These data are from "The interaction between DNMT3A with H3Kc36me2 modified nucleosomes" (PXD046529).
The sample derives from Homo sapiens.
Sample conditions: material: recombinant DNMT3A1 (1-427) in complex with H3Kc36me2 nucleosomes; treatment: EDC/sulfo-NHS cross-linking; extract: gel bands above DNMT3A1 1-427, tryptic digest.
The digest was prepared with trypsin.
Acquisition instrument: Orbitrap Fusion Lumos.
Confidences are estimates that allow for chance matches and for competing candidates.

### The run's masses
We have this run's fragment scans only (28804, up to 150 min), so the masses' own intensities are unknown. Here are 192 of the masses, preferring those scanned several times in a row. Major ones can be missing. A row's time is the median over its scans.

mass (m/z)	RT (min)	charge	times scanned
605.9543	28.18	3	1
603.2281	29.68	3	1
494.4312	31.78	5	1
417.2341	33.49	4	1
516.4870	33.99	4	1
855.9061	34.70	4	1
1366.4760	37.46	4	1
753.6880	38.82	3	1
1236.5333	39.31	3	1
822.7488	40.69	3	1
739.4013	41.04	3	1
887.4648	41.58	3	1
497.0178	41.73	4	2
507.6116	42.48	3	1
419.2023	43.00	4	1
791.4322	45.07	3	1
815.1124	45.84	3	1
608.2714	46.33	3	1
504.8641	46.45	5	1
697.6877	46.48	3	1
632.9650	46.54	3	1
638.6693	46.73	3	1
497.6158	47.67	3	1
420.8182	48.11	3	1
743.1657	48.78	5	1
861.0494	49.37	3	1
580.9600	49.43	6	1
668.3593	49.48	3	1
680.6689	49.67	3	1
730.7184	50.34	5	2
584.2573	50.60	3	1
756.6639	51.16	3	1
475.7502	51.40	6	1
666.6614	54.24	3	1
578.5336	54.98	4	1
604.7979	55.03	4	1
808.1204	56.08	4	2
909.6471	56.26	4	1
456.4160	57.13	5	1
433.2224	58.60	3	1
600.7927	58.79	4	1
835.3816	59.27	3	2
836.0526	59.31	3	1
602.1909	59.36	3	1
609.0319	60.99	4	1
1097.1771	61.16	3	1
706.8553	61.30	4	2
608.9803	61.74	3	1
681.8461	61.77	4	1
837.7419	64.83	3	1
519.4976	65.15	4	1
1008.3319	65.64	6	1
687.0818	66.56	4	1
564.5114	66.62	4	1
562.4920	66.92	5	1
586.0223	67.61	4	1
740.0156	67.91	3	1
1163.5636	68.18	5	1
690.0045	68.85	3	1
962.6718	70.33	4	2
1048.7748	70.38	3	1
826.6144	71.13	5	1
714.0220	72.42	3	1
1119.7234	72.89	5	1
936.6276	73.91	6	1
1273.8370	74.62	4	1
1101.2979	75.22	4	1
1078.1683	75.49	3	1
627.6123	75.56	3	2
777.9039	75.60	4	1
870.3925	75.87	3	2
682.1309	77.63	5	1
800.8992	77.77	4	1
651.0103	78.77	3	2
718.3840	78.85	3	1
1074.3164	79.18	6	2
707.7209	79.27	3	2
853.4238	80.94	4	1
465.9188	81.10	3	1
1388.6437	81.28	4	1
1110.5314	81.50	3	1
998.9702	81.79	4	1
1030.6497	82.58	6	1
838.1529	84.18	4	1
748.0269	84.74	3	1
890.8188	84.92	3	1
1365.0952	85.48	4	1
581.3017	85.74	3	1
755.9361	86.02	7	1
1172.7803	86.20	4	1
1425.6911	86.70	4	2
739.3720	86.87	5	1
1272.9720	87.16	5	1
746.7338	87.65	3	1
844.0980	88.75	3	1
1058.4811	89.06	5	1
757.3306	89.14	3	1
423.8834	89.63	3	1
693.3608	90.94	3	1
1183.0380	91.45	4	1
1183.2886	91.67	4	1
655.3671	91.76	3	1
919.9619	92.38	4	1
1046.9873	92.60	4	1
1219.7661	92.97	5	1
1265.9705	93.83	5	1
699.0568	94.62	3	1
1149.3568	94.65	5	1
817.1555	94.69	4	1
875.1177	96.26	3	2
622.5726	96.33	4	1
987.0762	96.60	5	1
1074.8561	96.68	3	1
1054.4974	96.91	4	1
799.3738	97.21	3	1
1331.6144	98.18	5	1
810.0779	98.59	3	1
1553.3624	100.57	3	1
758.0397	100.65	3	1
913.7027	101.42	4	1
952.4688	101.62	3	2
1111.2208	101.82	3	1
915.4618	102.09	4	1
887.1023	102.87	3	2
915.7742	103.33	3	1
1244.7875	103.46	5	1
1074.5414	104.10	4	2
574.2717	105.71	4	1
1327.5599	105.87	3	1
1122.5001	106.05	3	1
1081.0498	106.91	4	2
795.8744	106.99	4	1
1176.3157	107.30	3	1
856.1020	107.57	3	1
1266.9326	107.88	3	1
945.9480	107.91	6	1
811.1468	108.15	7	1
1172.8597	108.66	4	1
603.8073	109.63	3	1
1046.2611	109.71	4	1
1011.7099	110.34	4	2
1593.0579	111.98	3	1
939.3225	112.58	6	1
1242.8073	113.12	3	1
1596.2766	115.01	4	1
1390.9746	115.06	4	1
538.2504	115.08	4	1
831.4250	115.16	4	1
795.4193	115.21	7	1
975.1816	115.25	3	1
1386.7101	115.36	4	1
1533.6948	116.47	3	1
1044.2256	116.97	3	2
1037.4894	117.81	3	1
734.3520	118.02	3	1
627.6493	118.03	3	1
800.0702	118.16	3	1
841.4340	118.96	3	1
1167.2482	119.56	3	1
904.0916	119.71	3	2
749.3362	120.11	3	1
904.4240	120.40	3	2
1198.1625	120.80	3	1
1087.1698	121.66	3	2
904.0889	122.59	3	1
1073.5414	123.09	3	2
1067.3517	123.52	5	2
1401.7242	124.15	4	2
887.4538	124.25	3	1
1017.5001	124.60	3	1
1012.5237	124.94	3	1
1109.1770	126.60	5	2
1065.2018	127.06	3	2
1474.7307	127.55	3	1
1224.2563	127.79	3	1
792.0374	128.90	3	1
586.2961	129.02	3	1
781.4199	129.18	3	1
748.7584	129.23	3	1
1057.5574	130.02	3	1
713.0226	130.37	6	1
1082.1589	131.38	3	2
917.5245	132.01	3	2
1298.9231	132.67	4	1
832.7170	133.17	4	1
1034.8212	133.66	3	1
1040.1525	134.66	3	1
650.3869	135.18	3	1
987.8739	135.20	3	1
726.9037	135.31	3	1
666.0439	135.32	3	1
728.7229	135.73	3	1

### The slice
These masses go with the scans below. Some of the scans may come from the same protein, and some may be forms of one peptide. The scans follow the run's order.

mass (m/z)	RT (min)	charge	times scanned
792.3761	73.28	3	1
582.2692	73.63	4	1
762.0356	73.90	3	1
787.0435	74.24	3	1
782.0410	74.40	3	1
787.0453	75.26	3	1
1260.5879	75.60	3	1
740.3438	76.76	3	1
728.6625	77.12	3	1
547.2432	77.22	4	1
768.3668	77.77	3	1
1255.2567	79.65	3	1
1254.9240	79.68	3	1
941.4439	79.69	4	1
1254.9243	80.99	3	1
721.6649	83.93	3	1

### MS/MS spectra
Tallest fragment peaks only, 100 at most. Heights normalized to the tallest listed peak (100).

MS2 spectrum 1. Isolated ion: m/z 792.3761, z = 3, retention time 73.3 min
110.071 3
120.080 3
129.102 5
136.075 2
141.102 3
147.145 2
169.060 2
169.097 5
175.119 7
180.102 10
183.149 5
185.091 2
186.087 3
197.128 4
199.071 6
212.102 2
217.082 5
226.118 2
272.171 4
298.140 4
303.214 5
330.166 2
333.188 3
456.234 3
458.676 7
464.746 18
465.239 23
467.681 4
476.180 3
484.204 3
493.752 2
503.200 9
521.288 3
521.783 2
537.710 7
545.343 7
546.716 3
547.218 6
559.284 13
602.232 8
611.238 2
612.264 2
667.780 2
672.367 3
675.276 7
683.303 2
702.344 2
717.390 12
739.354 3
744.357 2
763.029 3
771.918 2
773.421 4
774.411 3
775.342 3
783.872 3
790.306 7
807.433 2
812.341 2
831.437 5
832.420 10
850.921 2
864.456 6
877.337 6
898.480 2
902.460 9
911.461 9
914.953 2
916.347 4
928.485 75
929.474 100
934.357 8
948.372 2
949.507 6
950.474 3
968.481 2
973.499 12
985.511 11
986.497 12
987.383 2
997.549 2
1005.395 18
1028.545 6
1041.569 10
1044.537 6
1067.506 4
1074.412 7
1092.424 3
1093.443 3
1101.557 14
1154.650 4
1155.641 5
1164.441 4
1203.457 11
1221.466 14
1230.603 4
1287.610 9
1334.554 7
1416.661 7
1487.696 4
Explained peaks:
mz,ion
175.119,y_1
303.214,y_2
330.166,internal SEL
456.234,y_8-NH3^2+
464.746,y_8^2+
476.180,b_4
521.288,y_9^2+
545.343,y_4
547.218,b_5
675.276,b_6
717.390,y_6
744.357,y_21^3+
790.306,b_7
831.437,y_7
850.921,y_16^2+
877.337,b_8
911.461,y_8-NH3
914.953,y_17^2+
916.347,b_9-H2O
928.485,y_8
934.357,b_9
950.474,y_18^2+
987.383,b_10-H2O
1005.395,b_10
1041.569,y_9
1067.506,y_20^2+
1074.412,b_11-H2O
1092.424,b_11
1154.650,y_10
1203.457,b_12-H2O
1221.466,b_12
1334.554,b_13
Interpretation: (cam)-SPSM(ox)AQDSGASELLPNGDLEKR
Confidence: likely, 65%
From: DNA (cytosine-5)-methyltransferase 3A (DNMT3A, Q9Y6K1), if the peptide is right

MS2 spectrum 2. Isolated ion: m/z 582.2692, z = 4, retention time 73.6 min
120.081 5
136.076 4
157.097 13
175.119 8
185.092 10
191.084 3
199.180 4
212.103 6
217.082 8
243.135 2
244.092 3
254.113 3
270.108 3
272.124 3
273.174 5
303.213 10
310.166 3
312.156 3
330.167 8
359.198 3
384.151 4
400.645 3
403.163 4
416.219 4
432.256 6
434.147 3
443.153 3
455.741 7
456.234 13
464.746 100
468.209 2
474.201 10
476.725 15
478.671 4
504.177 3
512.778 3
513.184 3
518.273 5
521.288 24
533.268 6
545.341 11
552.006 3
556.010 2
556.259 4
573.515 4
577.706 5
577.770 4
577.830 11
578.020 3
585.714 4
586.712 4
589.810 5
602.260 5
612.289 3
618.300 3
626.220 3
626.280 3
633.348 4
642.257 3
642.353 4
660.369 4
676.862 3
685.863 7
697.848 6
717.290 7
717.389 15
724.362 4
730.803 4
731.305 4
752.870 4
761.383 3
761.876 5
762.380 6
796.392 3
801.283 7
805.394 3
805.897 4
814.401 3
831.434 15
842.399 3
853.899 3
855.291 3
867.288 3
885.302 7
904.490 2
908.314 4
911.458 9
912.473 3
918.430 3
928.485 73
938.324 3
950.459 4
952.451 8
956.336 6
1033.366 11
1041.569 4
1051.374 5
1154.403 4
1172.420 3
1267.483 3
Explained peaks: no assignments
Interpretation: unassigned

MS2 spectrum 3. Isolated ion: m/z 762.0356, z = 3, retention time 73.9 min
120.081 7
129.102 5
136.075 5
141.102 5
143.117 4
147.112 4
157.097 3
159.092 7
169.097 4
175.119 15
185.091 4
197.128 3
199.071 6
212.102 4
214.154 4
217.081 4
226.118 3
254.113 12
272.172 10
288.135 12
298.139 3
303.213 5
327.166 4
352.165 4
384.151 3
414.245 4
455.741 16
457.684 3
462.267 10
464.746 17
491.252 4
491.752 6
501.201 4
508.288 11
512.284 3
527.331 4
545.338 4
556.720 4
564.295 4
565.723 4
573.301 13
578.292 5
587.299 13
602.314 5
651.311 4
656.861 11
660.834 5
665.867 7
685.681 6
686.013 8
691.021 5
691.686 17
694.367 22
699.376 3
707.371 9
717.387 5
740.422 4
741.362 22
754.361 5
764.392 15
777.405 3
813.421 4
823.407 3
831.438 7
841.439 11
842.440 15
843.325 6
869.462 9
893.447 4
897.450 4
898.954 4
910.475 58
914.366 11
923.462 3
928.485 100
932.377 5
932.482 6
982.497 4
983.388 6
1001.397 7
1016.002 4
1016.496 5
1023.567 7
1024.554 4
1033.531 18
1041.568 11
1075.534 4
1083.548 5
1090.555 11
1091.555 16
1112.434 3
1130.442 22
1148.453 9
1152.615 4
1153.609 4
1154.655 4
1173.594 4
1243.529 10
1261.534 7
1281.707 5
Explained peaks:
mz,ion
157.097,a_2
175.119,y_1
185.091,b_2
199.071,internal S(-h2o)E
212.102,internal PN
254.113,b_3-H2O
303.213,y_2
384.151,internal PNGD
414.245,y_3-H2O
455.741,y_8-H2O^2+
464.746,y_8^2+
512.284,y_9-H2O^2+
527.331,y_4-H2O
545.338,y_4
699.376,y_6-H2O
717.387,y_6
813.421,y_7-H2O
831.438,y_7
843.325,b_9-H2O
910.475,y_8-H2O
914.366,b_10-H2O
928.485,y_8
932.377,b_10
983.388,b_11-H2O
1001.397,b_11
1023.567,y_9-H2O
1024.554,y_9-NH3
1041.568,y_9
1112.434,b_12-H2O
1130.442,b_12
1154.655,y_10
1243.529,b_13
Interpretation: SPSMAQDSGAS(-h2o)ELLPNGDLEKR
Confidence: long shot, 20%
Lower-ranked matches: SPS(-h2o)MAQDSGASELLPNGDLEKR - long shot, 15%; SPSMAQDSGASELLPNGDLE(-h2o)KR - long shot, 15%; SPSMAQD(-h2o)SGASELLPNGDLEKR - long shot, 10%
From: DNA (cytosine-5)-methyltransferase 3A (DNMT3A, Q9Y6K1), if the peptide is right

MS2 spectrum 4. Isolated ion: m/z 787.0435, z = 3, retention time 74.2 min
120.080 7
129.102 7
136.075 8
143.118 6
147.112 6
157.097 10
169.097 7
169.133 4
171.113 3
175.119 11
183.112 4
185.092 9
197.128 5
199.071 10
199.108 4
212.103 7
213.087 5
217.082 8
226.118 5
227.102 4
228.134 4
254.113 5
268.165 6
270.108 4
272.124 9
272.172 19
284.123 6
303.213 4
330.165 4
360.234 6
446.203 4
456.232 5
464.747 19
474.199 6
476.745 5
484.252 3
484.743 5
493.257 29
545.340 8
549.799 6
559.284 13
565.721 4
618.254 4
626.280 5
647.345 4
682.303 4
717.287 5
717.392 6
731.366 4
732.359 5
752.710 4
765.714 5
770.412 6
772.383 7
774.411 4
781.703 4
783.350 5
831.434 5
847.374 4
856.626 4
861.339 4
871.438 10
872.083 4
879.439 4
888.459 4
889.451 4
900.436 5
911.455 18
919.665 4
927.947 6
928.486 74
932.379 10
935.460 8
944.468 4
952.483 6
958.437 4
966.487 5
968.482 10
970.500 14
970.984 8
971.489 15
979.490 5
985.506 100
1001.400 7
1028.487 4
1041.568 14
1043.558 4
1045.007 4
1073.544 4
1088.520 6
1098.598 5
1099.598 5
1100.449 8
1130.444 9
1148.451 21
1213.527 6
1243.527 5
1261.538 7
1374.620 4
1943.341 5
Explained peaks:
mz,ion
157.097,a_2
175.119,y_1
185.092,b_2
254.113,b_3-H2O
272.124,b_3
303.213,y_2
330.165,internal SEL
446.203,a_5
474.199,b_5
484.252,y_8-H2O^2+
484.743,y_8-NH3^2+
493.257,y_8^2+
545.340,y_4
549.799,y_9^2+
717.287,b_7
717.392,y_5
774.411,y_6
861.339,b_9
879.439,y_16^2+
888.459,y_7
932.379,b_10
968.482,y_8-NH3
985.506,y_8
1001.400,b_11-H2O
1098.598,y_9
1099.598,y_9 13C
1130.444,b_12-H2O
1148.451,b_12
1243.527,b_13-H2O
1261.538,b_13
1374.620,b_14
Interpretation: SPSMAQDSGASELLPNGD(cam)LEKR
Confidence: likely, 80%
Lower-ranked matches: SPSMAQDSGASELLPNGDLEK(cam)R - long shot, 5%
From: DNA (cytosine-5)-methyltransferase 3A (DNMT3A, Q9Y6K1)

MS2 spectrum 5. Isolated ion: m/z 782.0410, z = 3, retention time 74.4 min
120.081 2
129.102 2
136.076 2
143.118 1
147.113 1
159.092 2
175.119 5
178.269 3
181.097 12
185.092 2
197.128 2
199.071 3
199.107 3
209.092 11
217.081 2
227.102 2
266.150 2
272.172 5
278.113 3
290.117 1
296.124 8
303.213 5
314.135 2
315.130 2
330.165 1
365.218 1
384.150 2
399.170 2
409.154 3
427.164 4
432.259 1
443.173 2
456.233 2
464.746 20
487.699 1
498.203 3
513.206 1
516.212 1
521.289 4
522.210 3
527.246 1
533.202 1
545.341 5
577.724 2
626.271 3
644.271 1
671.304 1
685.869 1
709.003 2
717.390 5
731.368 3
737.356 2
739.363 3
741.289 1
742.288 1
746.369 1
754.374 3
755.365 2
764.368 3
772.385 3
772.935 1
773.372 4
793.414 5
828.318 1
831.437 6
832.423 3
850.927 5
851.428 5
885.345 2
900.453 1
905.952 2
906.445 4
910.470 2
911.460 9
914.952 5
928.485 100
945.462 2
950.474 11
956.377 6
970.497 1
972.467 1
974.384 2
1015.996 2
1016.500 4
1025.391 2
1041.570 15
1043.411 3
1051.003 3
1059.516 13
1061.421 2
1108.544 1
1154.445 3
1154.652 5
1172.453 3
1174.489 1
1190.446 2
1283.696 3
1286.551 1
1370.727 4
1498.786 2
Explained peaks:
mz,ion
175.119,y_1
185.092,internal PS
199.071,internal SE-H2O
199.107,a_2
209.092,b_2-H2O
217.081,internal SE
227.102,b_2
290.117,internal SMA
296.124,b_3-H2O
303.213,y_2
314.135,b_3
315.130,internal AQD
330.165,internal SEL
384.150,internal PNGD
427.164,b_4-H2O
432.259,y_3
456.233,y_8-NH3^2+
464.746,y_8^2+
498.203,b_5-H2O
516.212,b_5
521.289,y_9^2+
545.341,y_4
644.271,b_6
685.869,y_12^2+
717.390,y_6
741.289,b_7-H2O
793.414,y_15^2+
828.318,b_8-H2O
831.437,y_7
850.927,y_16^2+
851.428,y_16^2+ 13C
885.345,b_9-H2O
905.952,y_17-H2O^2+
906.445,y_17-NH3^2+
910.470,y_8-H2O
911.460,y_8-NH3
914.952,y_17^2+
928.485,y_8
950.474,y_18^2+
956.377,b_10-H2O
974.384,b_10
1015.996,y_19^2+
1016.500,y_19^2+ 13C
1041.570,y_9
1043.411,b_11-H2O
1051.003,y_20-NH3^2+
1059.516,y_20^2+
1061.421,b_11
1154.652,y_10
1172.453,b_12-H2O
1283.696,y_11
1370.727,y_12
1498.786,y_14
Interpretation: (ac)-SPSMAQDSGASELLPNGDLEKR
Confidence: very likely, 85%
From: DNA (cytosine-5)-methyltransferase 3A (DNMT3A, Q9Y6K1)

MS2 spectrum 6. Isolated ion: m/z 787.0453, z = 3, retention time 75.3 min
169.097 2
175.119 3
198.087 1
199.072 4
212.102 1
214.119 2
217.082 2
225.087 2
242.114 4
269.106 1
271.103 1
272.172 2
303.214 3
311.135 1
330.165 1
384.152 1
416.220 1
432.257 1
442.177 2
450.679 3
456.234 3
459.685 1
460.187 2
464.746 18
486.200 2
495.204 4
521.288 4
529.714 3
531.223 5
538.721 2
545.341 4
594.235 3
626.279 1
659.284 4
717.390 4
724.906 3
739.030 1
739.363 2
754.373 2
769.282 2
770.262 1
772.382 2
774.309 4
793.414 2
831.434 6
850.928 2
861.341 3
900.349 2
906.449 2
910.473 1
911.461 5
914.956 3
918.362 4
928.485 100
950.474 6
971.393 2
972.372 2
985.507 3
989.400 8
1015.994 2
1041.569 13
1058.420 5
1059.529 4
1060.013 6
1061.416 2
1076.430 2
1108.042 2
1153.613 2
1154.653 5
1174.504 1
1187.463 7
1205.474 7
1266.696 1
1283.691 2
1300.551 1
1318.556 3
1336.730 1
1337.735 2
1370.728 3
Compared with scan 5, this peptide measures about 15.01 Da heavier. The peaks in common include scan 5's y_10, y_11, y_12, y_15^2+, y_16^2+, y_17^2+, y_18^2+ and y_19^2+. Shifted by that mass: scan 5's b_2 to 242.114, b_5 to 531.223, b_6 to 659.284, b_10 to 989.400, b_11 to 1076.430.
Explained peaks:
mz,ion
175.119,y_1
199.072,internal SE-H2O
212.102,internal PN
214.119,a_2
217.082,internal SE
242.114,b_2
303.214,y_2
311.135,b_3-H2O
330.165,internal SEL
384.152,internal PNGD
416.220,y_7^2+
432.257,y_3
442.177,b_4-H2O
456.234,y_8-NH3^2+
460.187,b_4
464.746,y_8^2+
521.288,y_9^2+
531.223,b_5
545.341,y_4
626.279,internal PNGDLE
659.284,b_6
717.390,y_6
739.030,y_21^3+
739.363,y_21^3+ 13C
774.309,b_7
793.414,y_15^2+
831.434,y_7
850.928,y_16^2+
861.341,b_8
900.349,b_9-H2O
906.449,y_17-NH3^2+
910.473,y_8-H2O
911.461,y_8-NH3
914.956,y_17^2+
918.362,b_9
928.485,y_8
950.474,y_18^2+
971.393,b_10-H2O
972.372,b_10-NH3
989.400,b_10
1015.994,y_19^2+
1041.569,y_9
1058.420,b_11-H2O
1076.430,b_11
1108.042,y_21^2+
1154.653,y_10
1187.463,b_12-H2O
1205.474,b_12
1283.691,y_11
1300.551,b_13-H2O
1318.556,b_13
1370.728,y_12
Interpretation: (cam)-SPSMAQDSGASELLPNGDLEKR
Confidence: very likely, 90%
From: DNA (cytosine-5)-methyltransferase 3A (DNMT3A, Q9Y6K1)

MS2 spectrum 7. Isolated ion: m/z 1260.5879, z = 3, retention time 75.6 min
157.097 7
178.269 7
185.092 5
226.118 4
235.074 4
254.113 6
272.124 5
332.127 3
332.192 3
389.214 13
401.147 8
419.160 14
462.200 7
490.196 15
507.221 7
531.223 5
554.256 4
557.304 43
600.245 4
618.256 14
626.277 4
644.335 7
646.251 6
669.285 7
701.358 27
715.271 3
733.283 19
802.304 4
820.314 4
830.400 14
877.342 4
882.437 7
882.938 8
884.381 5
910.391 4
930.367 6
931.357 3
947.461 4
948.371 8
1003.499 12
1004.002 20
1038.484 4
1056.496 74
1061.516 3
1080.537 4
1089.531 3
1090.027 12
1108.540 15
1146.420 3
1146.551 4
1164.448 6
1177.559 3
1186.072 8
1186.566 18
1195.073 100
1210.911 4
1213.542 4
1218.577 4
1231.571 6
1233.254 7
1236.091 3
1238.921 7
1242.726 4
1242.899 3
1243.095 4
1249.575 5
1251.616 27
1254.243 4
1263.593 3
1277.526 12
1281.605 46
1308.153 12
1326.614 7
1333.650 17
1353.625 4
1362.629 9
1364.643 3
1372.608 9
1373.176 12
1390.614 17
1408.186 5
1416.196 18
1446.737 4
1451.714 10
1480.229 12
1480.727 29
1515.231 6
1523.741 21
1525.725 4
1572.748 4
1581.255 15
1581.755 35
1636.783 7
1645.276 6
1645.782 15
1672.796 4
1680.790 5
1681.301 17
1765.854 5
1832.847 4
Explained peaks: no assignments
Interpretation: not identified

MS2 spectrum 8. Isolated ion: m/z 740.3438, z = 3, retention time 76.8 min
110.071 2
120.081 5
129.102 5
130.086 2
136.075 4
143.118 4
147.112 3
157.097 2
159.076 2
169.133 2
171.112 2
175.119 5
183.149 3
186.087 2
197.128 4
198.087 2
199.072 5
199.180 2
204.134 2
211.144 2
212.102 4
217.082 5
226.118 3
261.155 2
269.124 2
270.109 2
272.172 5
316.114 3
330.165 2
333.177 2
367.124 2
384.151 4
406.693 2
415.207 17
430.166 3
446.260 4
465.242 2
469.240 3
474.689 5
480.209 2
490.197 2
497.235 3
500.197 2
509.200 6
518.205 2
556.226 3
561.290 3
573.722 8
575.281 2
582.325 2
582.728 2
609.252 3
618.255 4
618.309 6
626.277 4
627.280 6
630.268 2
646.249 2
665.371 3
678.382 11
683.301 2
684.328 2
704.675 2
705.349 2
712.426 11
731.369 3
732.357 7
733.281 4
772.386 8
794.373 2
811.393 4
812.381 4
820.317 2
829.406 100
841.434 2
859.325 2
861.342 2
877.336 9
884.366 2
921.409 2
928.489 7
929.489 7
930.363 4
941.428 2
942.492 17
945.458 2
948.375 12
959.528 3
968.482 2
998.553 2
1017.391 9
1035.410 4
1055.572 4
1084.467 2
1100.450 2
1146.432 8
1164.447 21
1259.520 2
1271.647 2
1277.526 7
Explained peaks:
mz,ion
129.102,y_1-H2O
130.086,y_1-NH3
147.112,y_1
157.097,a_2
159.076,internal AS
183.149,internal LP-CO
199.072,internal SE-H2O
211.144,internal LP
212.102,internal PN
217.082,internal SE
269.124,internal PNG
330.165,internal SEL
333.177,y_2
384.151,internal PNGD
406.693,y_7-NH3^2+
415.207,y_7^2+
446.260,y_3
490.197,b_5
497.235,internal PNGDL
561.290,y_4
618.255,b_6
618.309,y_5
646.249,internal PSM(ox)AQD
683.301,internal PNGDLE(cam)
732.357,y_6
733.281,b_7
811.393,y_7-H2O
812.381,y_7-NH3
820.317,b_8
829.406,y_7
859.325,b_9-H2O
877.336,b_9
930.363,b_10-H2O
942.492,y_8
948.375,b_10
1017.391,b_11-H2O
1035.410,b_11
1055.572,y_9
1100.450,b_12-CH4SO
1146.432,b_12-H2O
1164.447,b_12
1259.520,b_13-H2O
1271.647,y_11
1277.526,b_13
Interpretation: SPSM(ox)AQDSGASELLPNGDLE(cam)K
Confidence: toss-up, 60%
Lower-ranked matches: SP(ox)SMAQDSGASELLPNGDLE(cam)K - long shot, 10%
From: DNA (cytosine-5)-methyltransferase 3A (DNMT3A, Q9Y6K1), if the peptide is right

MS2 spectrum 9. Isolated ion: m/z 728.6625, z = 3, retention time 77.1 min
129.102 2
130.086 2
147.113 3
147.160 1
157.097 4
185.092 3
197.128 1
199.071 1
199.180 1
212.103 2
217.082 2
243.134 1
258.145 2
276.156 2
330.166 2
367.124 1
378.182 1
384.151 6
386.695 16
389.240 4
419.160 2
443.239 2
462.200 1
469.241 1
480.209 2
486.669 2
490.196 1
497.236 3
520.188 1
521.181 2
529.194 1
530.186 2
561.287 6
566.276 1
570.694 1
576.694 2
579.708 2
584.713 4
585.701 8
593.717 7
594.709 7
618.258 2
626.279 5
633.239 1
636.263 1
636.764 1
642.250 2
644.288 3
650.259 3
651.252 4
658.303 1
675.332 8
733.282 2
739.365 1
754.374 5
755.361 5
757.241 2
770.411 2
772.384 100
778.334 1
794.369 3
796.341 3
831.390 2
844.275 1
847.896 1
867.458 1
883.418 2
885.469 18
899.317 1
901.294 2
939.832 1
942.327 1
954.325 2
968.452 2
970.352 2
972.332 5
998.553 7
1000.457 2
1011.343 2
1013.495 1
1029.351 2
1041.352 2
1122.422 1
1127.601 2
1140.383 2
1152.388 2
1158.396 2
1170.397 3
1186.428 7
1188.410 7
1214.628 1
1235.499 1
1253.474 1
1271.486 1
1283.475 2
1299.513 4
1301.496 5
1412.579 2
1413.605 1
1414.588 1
Explained peaks:
mz,ion
129.102,y_1-H2O
130.086,y_1-NH3
147.113,y_1
157.097,a_2
185.092,b_2
199.071,internal SE-H2O
212.103,internal PN
217.082,internal SE
243.134,internal EL
258.145,y_2-H2O
276.156,y_2
330.166,internal SEL
378.182,y_7-NH3^2+
384.151,internal PNGD
386.695,y_7^2+
389.240,y_3
419.160,b_4
443.239,y_8^2+
462.200,a_5
490.196,b_5
497.236,internal PNGDL
561.287,y_5
618.258,b_6
626.279,internal PNGDLE
658.303,y_6-NH3
675.332,y_6
754.374,y_7-H2O
755.361,y_7-NH3
772.384,y_7
847.896,y_16^2+
867.458,y_8-H2O
883.418,y_17^2+
885.469,y_8
899.317,b_9
968.452,y_19-CH4SO^2+
970.352,b_10
998.553,y_9
1000.457,y_19^2+
1127.601,y_10
1186.428,b_12
1214.628,y_11
1299.513,b_13
Interpretation: SPSM(ox)AQDSGASELLPNGDLEK and a sodium ion in place of a proton (+21.982 Da), position not fixed by the fragments
Confidence: very likely, 90%
From: DNA (cytosine-5)-methyltransferase 3A (DNMT3A, Q9Y6K1)

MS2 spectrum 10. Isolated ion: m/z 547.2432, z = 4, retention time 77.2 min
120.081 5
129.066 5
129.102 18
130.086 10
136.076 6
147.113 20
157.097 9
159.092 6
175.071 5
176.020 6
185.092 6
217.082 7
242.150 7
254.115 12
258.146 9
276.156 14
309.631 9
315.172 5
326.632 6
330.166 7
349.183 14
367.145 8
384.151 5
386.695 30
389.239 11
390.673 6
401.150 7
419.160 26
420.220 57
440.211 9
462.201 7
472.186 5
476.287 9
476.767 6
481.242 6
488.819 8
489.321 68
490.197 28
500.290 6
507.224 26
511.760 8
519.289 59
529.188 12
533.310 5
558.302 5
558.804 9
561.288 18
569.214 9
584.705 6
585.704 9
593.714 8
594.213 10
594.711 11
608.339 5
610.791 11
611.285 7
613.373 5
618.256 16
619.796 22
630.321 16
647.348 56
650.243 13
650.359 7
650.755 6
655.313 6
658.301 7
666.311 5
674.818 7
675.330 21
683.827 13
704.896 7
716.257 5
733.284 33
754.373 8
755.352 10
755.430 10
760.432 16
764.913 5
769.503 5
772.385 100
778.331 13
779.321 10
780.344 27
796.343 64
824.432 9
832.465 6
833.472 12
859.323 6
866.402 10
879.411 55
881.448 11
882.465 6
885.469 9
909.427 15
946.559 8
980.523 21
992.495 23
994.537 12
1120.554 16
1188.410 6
Compared with scan 9, the neutral mass is about 1.98 Da heavier. The peaks in common include scan 9's y_1, y_2, y_3, y_5, y_6, y_7, y_7^2+ and y_8. Shifted by that mass: scan 9's b_12 to 1188.410.
Explained peaks:
mz,ion
129.102,y_1-H2O
130.086,y_1-NH3
147.113,y_1
157.097,a_2
185.092,b_2
254.115,b_3-H2O
258.146,y_2-H2O
276.156,y_2
384.151,internal PNGD
386.695,y_7^2+
389.239,y_3
401.150,b_4-H2O
419.160,b_4
462.201,a_5
472.186,b_5-H2O
490.197,b_5
561.288,y_5
610.791,y_11-H2O^2+
611.285,y_11-NH3^2+
618.256,b_6
619.796,y_11^2+
655.313,y_12^2+
658.301,y_6-NH3
674.818,y_13-H2O^2+
675.330,y_6
683.827,y_13^2+
716.257,b_7-NH3
733.284,b_7
754.373,y_7-H2O
755.352,y_7-NH3
772.385,y_7
859.323,b_9-H2O
885.469,y_8
1188.410,b_12
Interpretation: SPSM(ox)AQDSGASELLPNGDLEK + an aluminium ion in place of three protons (+23.958 Da) (site open)
Confidence: very likely, 90%
From: DNA (cytosine-5)-methyltransferase 3A (DNMT3A, Q9Y6K1)

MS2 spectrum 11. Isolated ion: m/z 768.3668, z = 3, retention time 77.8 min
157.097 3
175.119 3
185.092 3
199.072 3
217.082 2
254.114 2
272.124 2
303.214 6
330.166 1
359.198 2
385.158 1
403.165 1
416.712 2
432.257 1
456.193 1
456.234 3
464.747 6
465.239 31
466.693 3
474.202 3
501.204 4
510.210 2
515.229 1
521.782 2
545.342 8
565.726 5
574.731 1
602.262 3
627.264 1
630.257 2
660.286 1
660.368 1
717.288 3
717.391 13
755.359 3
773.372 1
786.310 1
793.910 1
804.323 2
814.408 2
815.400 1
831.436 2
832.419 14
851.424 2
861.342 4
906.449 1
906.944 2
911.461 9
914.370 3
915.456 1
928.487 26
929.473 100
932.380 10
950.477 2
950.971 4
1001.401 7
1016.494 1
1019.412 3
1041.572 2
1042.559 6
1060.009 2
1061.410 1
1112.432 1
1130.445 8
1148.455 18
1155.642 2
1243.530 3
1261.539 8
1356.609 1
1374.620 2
Compared with scan 6, the neutral mass is about 56.04 Da lighter. The peaks in common include that scan's y_1, y_2, y_3, y_4 and y_6.
Explained peaks:
mz,ion
157.097,a_2
175.119,y_1
185.092,b_2
199.072,internal SE-H2O
217.082,internal SE
254.114,b_3-H2O
272.124,b_3
303.214,y_2
330.166,internal SEL
359.198,y_6^2+
385.158,b_4-H2O
403.165,b_4
416.712,y_7^2+
432.257,y_3
456.193,b_5-H2O
456.234,y_8-H2O^2+
465.239,y_8^2+
474.202,b_5
515.229,internal PSMAQ
521.782,y_9^2+
545.342,y_4
602.262,b_6
627.264,internal PN(deam)GDLE
630.257,internal PSMAQD
660.368,y_5
717.288,b_7
717.391,y_6
786.310,b_8-H2O
793.910,y_15^2+
804.323,b_8
814.408,y_7-H2O
832.419,y_7
851.424,y_16^2+
861.342,b_9
906.449,y_17-H2O^2+
906.944,y_17-NH3^2+
911.461,y_8-H2O
914.370,b_10-H2O
915.456,y_17^2+
929.473,y_8
932.380,b_10
950.971,y_18^2+
1001.401,b_11-H2O
1016.494,y_19^2+
1019.412,b_11
1042.559,y_9
1060.009,y_20^2+
1130.445,b_12-H2O
1148.455,b_12
1155.642,y_10
1243.530,b_13-H2O
1261.539,b_13
1356.609,b_14-H2O
1374.620,b_14
Interpretation: SPSMAQDSGASELLPN(deam)GDLEKR
Confidence: very likely, 90%
Lower-ranked matches: PSSMAQDSGASELLPN(deam)GDLEKR - long shot, 5%
From: DNA (cytosine-5)-methyltransferase 3A (DNMT3A, Q9Y6K1)

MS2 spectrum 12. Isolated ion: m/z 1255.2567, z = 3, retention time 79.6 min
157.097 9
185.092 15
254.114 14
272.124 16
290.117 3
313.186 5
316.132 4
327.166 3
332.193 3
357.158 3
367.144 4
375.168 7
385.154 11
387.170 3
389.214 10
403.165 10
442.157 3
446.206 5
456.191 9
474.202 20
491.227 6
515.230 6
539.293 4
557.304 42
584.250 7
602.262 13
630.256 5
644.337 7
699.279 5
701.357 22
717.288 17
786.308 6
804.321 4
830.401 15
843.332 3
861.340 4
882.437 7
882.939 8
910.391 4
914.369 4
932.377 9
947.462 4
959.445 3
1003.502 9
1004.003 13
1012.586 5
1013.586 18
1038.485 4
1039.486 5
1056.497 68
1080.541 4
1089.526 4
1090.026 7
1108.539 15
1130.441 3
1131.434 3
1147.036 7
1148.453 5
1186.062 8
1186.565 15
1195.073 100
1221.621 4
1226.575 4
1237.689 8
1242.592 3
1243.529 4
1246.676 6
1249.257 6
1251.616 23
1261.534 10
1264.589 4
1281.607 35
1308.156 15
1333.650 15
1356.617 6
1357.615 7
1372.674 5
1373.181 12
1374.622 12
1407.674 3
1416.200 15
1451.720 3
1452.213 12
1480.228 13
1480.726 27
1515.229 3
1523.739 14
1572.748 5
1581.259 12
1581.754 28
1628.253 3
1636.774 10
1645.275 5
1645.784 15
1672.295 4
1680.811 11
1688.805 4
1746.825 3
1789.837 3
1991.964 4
Explained peaks: no assignments
Interpretation: not identified

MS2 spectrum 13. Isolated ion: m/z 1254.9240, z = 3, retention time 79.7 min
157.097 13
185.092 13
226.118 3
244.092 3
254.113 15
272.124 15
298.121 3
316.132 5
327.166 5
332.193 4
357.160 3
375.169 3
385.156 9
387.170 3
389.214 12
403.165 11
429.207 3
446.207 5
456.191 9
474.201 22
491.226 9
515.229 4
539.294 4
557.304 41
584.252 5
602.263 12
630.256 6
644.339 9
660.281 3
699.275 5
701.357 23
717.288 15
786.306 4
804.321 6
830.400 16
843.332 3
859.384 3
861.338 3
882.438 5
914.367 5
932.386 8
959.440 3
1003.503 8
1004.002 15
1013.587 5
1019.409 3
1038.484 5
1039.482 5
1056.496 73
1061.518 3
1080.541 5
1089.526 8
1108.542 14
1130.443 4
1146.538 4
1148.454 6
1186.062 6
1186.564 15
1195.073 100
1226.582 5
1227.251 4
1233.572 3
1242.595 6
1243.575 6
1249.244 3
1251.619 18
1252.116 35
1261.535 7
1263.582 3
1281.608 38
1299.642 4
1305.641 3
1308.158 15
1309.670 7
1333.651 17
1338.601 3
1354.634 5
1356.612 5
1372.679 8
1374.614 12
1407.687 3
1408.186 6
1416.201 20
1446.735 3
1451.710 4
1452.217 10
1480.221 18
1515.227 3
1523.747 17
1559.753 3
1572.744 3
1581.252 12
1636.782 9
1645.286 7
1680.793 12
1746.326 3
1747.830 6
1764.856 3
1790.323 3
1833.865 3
Relative to scan 11, the neutral mass is about 1459.67 Da heavier. Recurring here: that scan's b_7, b_8, b_9, b_10, b_11, b_12, b_13 and b_14. Shifted by that mass, divided by the ion's charge: scan 11's y_7^2+ to 1146.538 (y_22^2+ here), y_8^2+ to 1195.073 (y_23^2+ here), y_9^2+ to 1251.619 (y_24^2+ here), y_15^2+ to 1523.747 (y_30^2+ here), y_16^2+ to 1581.252 (y_31^2+ here).
Explained peaks:
mz,ion
157.097,a_2
185.092,b_2
226.118,internal PQ
244.092,internal QD
254.113,b_3-H2O
272.124,b_3
298.121,internal PSM-H2O
316.132,internal PSM
332.193,y_3
375.169,a_4
385.156,b_4-H2O
387.170,internal PSMA
389.214,y_4
403.165,b_4
446.207,a_5
456.191,b_5-H2O
474.201,b_5
515.229,internal PSMAQ
557.304,y_6
584.252,b_6-H2O
602.263,b_6
630.256,internal PSMAQD
644.339,y_7
699.275,b_7-H2O
701.357,y_8
717.288,b_7
786.306,b_8-H2O
804.321,b_8
830.400,y_9
843.332,b_9-H2O
861.338,b_9
882.438,y_17^2+
914.367,b_10-H2O
932.386,b_10
959.440,y_10
1003.503,y_19^2+
1004.002,y_19^2+ 13C
1019.409,b_11
1038.484,y_11-H2O
1039.482,y_11-NH3
1056.496,y_11
1089.526,y_21^2+
1130.443,b_12-H2O
1146.538,y_22^2+
1148.454,b_12
1186.062,b_23^2+
1186.564,y_23-NH3^2+
1195.073,y_23^2+
1242.595,y_24-H2O^2+
1249.244,precursor-NH3^3+
1251.619,y_24^2+
1252.116,y_24^2+ 13C
1261.535,b_13
1263.582,y_13-H2O
1281.608,y_13
1299.642,y_25-NH3^2+
1308.158,y_25^2+
1356.612,b_14-H2O
1372.679,y_26^2+
1374.614,b_14
1407.687,y_27-NH3^2+
1408.186,y_27-NH3^2+ 13C
1416.201,y_27^2+
1451.710,y_28^2+
1452.217,y_28^2+ 13C
1480.221,y_29^2+
1515.227,y_30-NH3^2+
1523.747,y_30^2+
1572.744,y_31-NH3^2+
1581.252,y_31^2+
1636.782,y_32-NH3^2+
1645.286,y_32^2+
1680.793,y_33^2+
1746.326,y_34^2+
Interpretation: SPSMAQDSGASELLPNGDLEKRSE(-h2o)PQPEEGSPAGGQK
Confidence: toss-up, 60%
Lower-ranked matches: SPSMAQDSGASELLPNGDLEKRS(-h2o)EPQPEEGSPAGGQK - long shot, 25%
From: DNA (cytosine-5)-methyltransferase 3A (DNMT3A, Q9Y6K1)

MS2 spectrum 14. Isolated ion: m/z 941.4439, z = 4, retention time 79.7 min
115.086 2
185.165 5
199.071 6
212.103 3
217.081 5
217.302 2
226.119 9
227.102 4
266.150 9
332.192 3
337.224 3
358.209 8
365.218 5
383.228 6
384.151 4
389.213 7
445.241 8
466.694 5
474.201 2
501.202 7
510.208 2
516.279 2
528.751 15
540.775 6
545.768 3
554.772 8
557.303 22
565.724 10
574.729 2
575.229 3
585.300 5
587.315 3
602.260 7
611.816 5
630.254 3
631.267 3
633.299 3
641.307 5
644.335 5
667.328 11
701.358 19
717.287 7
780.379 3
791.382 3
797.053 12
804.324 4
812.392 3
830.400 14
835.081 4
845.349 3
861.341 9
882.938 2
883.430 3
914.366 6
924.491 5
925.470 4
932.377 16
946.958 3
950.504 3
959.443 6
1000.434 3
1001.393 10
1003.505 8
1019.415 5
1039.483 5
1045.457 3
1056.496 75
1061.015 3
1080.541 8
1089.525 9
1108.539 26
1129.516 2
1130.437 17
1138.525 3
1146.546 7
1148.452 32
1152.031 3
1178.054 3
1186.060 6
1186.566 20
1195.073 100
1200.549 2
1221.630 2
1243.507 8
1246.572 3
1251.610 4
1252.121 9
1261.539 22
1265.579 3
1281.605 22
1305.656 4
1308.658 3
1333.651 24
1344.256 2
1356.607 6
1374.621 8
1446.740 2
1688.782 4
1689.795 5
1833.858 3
Explained peaks:
mz,ion
199.071,internal SE(-h2o)
212.103,internal PN
217.081,internal SE
226.119,internal PQ
227.102,internal PE
332.192,y_3
384.151,internal PNGD
389.213,y_4
474.201,b_5
528.751,y_11^2+
557.303,y_6
602.260,b_6
630.254,internal PSMAQD
641.307,y_13^2+
644.335,y_7
701.358,y_8
717.287,b_7
797.053,y_23^3+
804.324,b_8
812.392,y_9-H2O
830.400,y_9
861.341,b_9
914.366,b_10-H2O
932.377,b_10
946.958,y_18^2+
959.443,y_10
1001.393,b_11-H2O
1003.505,y_19^2+
1019.415,b_11
1056.496,y_11
1061.015,y_20^2+
1089.525,y_21^2+
1130.437,b_12-H2O
1146.546,y_22^2+
1148.452,b_12
1186.060,b_23^2+
1186.566,y_23-NH3^2+
1195.073,y_23^2+
1251.610,y_24^2+
1252.121,y_24^2+ 13C
1261.539,b_13
1281.605,y_13
1356.607,b_14-H2O
1374.621,b_14
Interpretation: SPSMAQDSGASELLPNGDLEKRSE(-h2o)PQPEEGSPAGGQK
Confidence: long shot, 35%
Lower-ranked matches: SPSMAQDSGASELLPNGDLE(-h2o)KRSEPQPEEGSPAGGQK - long shot, 20%; SPSMAQDSGASELLPNGDLEKRS(-h2o)EPQPEEGSPAGGQK - long shot, 15%
From: DNA (cytosine-5)-methyltransferase 3A (DNMT3A, Q9Y6K1), if the peptide is right

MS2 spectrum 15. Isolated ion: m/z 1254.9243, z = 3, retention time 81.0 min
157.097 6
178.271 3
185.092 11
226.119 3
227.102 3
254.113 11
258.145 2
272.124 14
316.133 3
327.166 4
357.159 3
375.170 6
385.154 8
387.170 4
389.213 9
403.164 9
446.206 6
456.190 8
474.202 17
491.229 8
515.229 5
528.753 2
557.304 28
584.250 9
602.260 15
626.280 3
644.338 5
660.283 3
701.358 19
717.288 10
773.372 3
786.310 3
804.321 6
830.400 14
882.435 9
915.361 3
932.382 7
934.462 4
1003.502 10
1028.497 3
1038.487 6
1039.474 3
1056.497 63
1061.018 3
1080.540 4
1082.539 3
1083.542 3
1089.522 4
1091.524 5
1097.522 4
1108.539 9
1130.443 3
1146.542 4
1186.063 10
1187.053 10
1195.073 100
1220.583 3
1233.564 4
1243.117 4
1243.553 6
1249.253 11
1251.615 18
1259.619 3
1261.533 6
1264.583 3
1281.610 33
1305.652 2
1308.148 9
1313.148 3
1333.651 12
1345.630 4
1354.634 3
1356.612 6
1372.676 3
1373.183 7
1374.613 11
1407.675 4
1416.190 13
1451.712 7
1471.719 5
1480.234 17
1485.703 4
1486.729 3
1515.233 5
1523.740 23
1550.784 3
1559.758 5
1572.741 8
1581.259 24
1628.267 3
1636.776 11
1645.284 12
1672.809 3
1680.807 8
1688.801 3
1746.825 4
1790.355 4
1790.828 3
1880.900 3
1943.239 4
Relative to scan 11, this peptide measures about 1459.67 Da heavier. Recurring here: that scan's b_4, b_5, b_6, b_7, b_8, b_10, b_13 and b_14. Shifted by that mass, divided by the ion's charge: scan 11's y_7^2+ to 1146.542 (y_22^2+ here), y_8^2+ to 1195.073 (y_23^2+ here), y_9^2+ to 1251.615 (y_24^2+ here), y_15^2+ to 1523.740 (y_30^2+ here), y_16^2+ to 1581.259 (y_31^2+ here).
Explained peaks:
mz,ion
157.097,a_2
185.092,b_2
226.119,internal PQ
227.102,internal PE
254.113,b_3-H2O
258.145,y_2-NH3
272.124,b_3
316.133,internal PSM
375.170,a_4
385.154,b_4-H2O
387.170,internal PSMA
389.213,y_4
403.164,b_4
446.206,a_5
456.190,b_5-H2O
474.202,b_5
515.229,internal PSMAQ
528.753,y_11^2+
557.304,y_6
584.250,b_6-H2O
602.260,b_6
626.280,internal PNGDLE
644.338,y_7
701.358,y_8
717.288,b_7
786.310,b_8-H2O
804.321,b_8
830.400,y_9
882.435,y_17^2+
915.361,b_10-NH3
932.382,b_10
1003.502,y_19^2+
1038.487,y_11-H2O
1039.474,y_11-NH3
1056.497,y_11
1061.018,y_20^2+
1089.522,y_21^2+
1130.443,b_12-H2O
1146.542,y_22^2+
1186.063,b_23^2+
1195.073,y_23^2+
1249.253,precursor-NH3^3+
1251.615,y_24^2+
1261.533,b_13
1264.583,y_13-NH3
1281.610,y_13
1308.148,y_25^2+
1345.630,b_26-NH3^2+
1356.612,b_14-H2O
1372.676,y_26^2+
1373.183,y_26^2+ 13C
1374.613,b_14
1407.675,y_27-NH3^2+
1416.190,y_27^2+
1451.712,y_28^2+
1471.719,y_29-NH3^2+
1480.234,y_29^2+
1515.233,y_30-NH3^2+
1523.740,y_30^2+
1572.741,y_31-NH3^2+
1581.259,y_31^2+
1636.776,y_32-NH3^2+
1645.284,y_32^2+
1680.807,y_33^2+
1746.825,y_17-NH3
Interpretation: SPSMAQDSGASELLPNGDLEKRSE(-h2o)PQPEEGSPAGGQK
Confidence: toss-up, 60%
Lower-ranked matches: SPSMAQDSGASELLPNGDLEKRS(-h2o)EPQPEEGSPAGGQK - long shot, 25%
From: DNA (cytosine-5)-methyltransferase 3A (DNMT3A, Q9Y6K1)

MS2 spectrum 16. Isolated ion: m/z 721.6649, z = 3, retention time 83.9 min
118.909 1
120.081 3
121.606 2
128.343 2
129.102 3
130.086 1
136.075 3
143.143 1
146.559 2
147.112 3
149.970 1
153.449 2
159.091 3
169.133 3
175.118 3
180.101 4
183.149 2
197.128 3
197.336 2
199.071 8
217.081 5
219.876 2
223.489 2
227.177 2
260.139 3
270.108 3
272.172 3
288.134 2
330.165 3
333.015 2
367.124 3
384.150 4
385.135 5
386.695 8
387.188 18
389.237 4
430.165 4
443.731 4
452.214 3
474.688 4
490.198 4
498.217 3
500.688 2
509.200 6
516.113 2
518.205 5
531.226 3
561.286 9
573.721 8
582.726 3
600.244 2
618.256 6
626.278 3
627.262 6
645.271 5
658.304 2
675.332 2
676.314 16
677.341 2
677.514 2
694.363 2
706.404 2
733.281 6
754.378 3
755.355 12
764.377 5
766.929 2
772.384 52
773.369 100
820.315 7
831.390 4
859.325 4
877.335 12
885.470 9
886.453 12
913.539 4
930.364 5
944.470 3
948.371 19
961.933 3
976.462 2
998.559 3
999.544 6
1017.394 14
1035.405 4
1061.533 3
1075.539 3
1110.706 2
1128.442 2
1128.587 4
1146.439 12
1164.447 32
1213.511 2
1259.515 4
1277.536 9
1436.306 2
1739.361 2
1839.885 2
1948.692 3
Relative to scan 9, this peptide measures about 20.99 Da lighter. Shared peaks include that scan's b_5, b_6, y_1, y_3 and y_5.
Explained peaks:
mz,ion
129.102,y_1-H2O
130.086,y_1-NH3
147.112,y_1
199.071,internal SE-H2O
217.081,internal SE
227.177,internal LL
270.108,internal PN(deam)G
330.165,internal SEL
385.135,internal PN(deam)GD
387.188,y_7^2+
389.237,y_3
443.731,y_8^2+
490.198,b_5
498.217,internal PN(deam)GDL
531.226,internal PSM(ox)AQ
561.286,y_5
600.244,b_6-H2O
618.256,b_6
627.262,internal PN(deam)GDLE
658.304,y_6-H2O
676.314,y_6
733.281,b_7
755.355,y_7-H2O
773.369,y_7
820.315,b_8
859.325,b_9-H2O
877.335,b_9
886.453,y_8
930.364,b_10-H2O
948.371,b_10
999.544,y_9
1017.394,b_11-H2O
1035.405,b_11
1128.587,y_10
1146.439,b_12-H2O
1164.447,b_12
1259.515,b_13-H2O
1277.536,b_13
Interpretation: SPSM(ox)AQDSGASELLPN(deam)GDLEK
Confidence: likely, 75%
Lower-ranked matches: SP(ox)SMAQDSGASELLPN(deam)GDLEK - long shot, 15%
From: DNA (cytosine-5)-methyltransferase 3A (DNMT3A, Q9Y6K1)

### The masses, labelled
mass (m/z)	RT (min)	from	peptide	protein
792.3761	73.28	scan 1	(cam)-SPSM(ox)AQDSGASELLPNGDLEKR (uncertain)	DNMT3A, if the peptide is right
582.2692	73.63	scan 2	unknown	-
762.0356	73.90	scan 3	SPSMAQDSGAS(-h2o)ELLPNGDLEKR (only a guess)	DNMT3A, if the peptide is right
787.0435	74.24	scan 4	SPSMAQDSGASELLPNGD(cam)LEKR (site uncertain)	DNMT3A
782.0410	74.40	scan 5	(ac)-SPSMAQDSGASELLPNGDLEKR	DNMT3A
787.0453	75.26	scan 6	(cam)-SPSMAQDSGASELLPNGDLEKR	DNMT3A
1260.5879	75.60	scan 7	unknown	-
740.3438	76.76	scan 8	SPSM(ox)AQDSGASELLPNGDLE(cam)K (uncertain)	DNMT3A, if the peptide is right
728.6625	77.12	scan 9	SPSM(ox)AQDSGASELLPNGDLEK with a sodium ion in place of a proton (+21.982 Da); the site is not settled	DNMT3A
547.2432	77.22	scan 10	SPSM(ox)AQDSGASELLPNGDLEK and an aluminium ion in place of three protons (+23.958 Da), position not fixed by the fragments	DNMT3A
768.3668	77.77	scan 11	SPSMAQDSGASELLPN(deam)GDLEKR	DNMT3A
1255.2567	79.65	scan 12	unknown	-
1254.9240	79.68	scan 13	SPSMAQDSGASELLPNGDLEKRSE(-h2o)PQPEEGSPAGGQK (site uncertain)	DNMT3A
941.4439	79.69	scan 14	SPSMAQDSGASELLPNGDLEKRSE(-h2o)PQPEEGSPAGGQK (only a guess)	DNMT3A, if the peptide is right
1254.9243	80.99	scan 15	SPSMAQDSGASELLPNGDLEKRSE(-h2o)PQPEEGSPAGGQK (site uncertain)	DNMT3A
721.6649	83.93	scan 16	SPSM(ox)AQDSGASELLPN(deam)GDLEK (site uncertain)	DNMT3A

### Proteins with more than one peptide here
- Scans 4, 5, 6, 9, 10, 11, 13, 15 and 16: 3 peptides of DNA (cytosine-5)-methyltransferase 3A (DNMT3A, Q9Y6K1). These scans cover residues 75-111 of its 912 residues. Scans 1, 3, 8 and 14 may belong here too.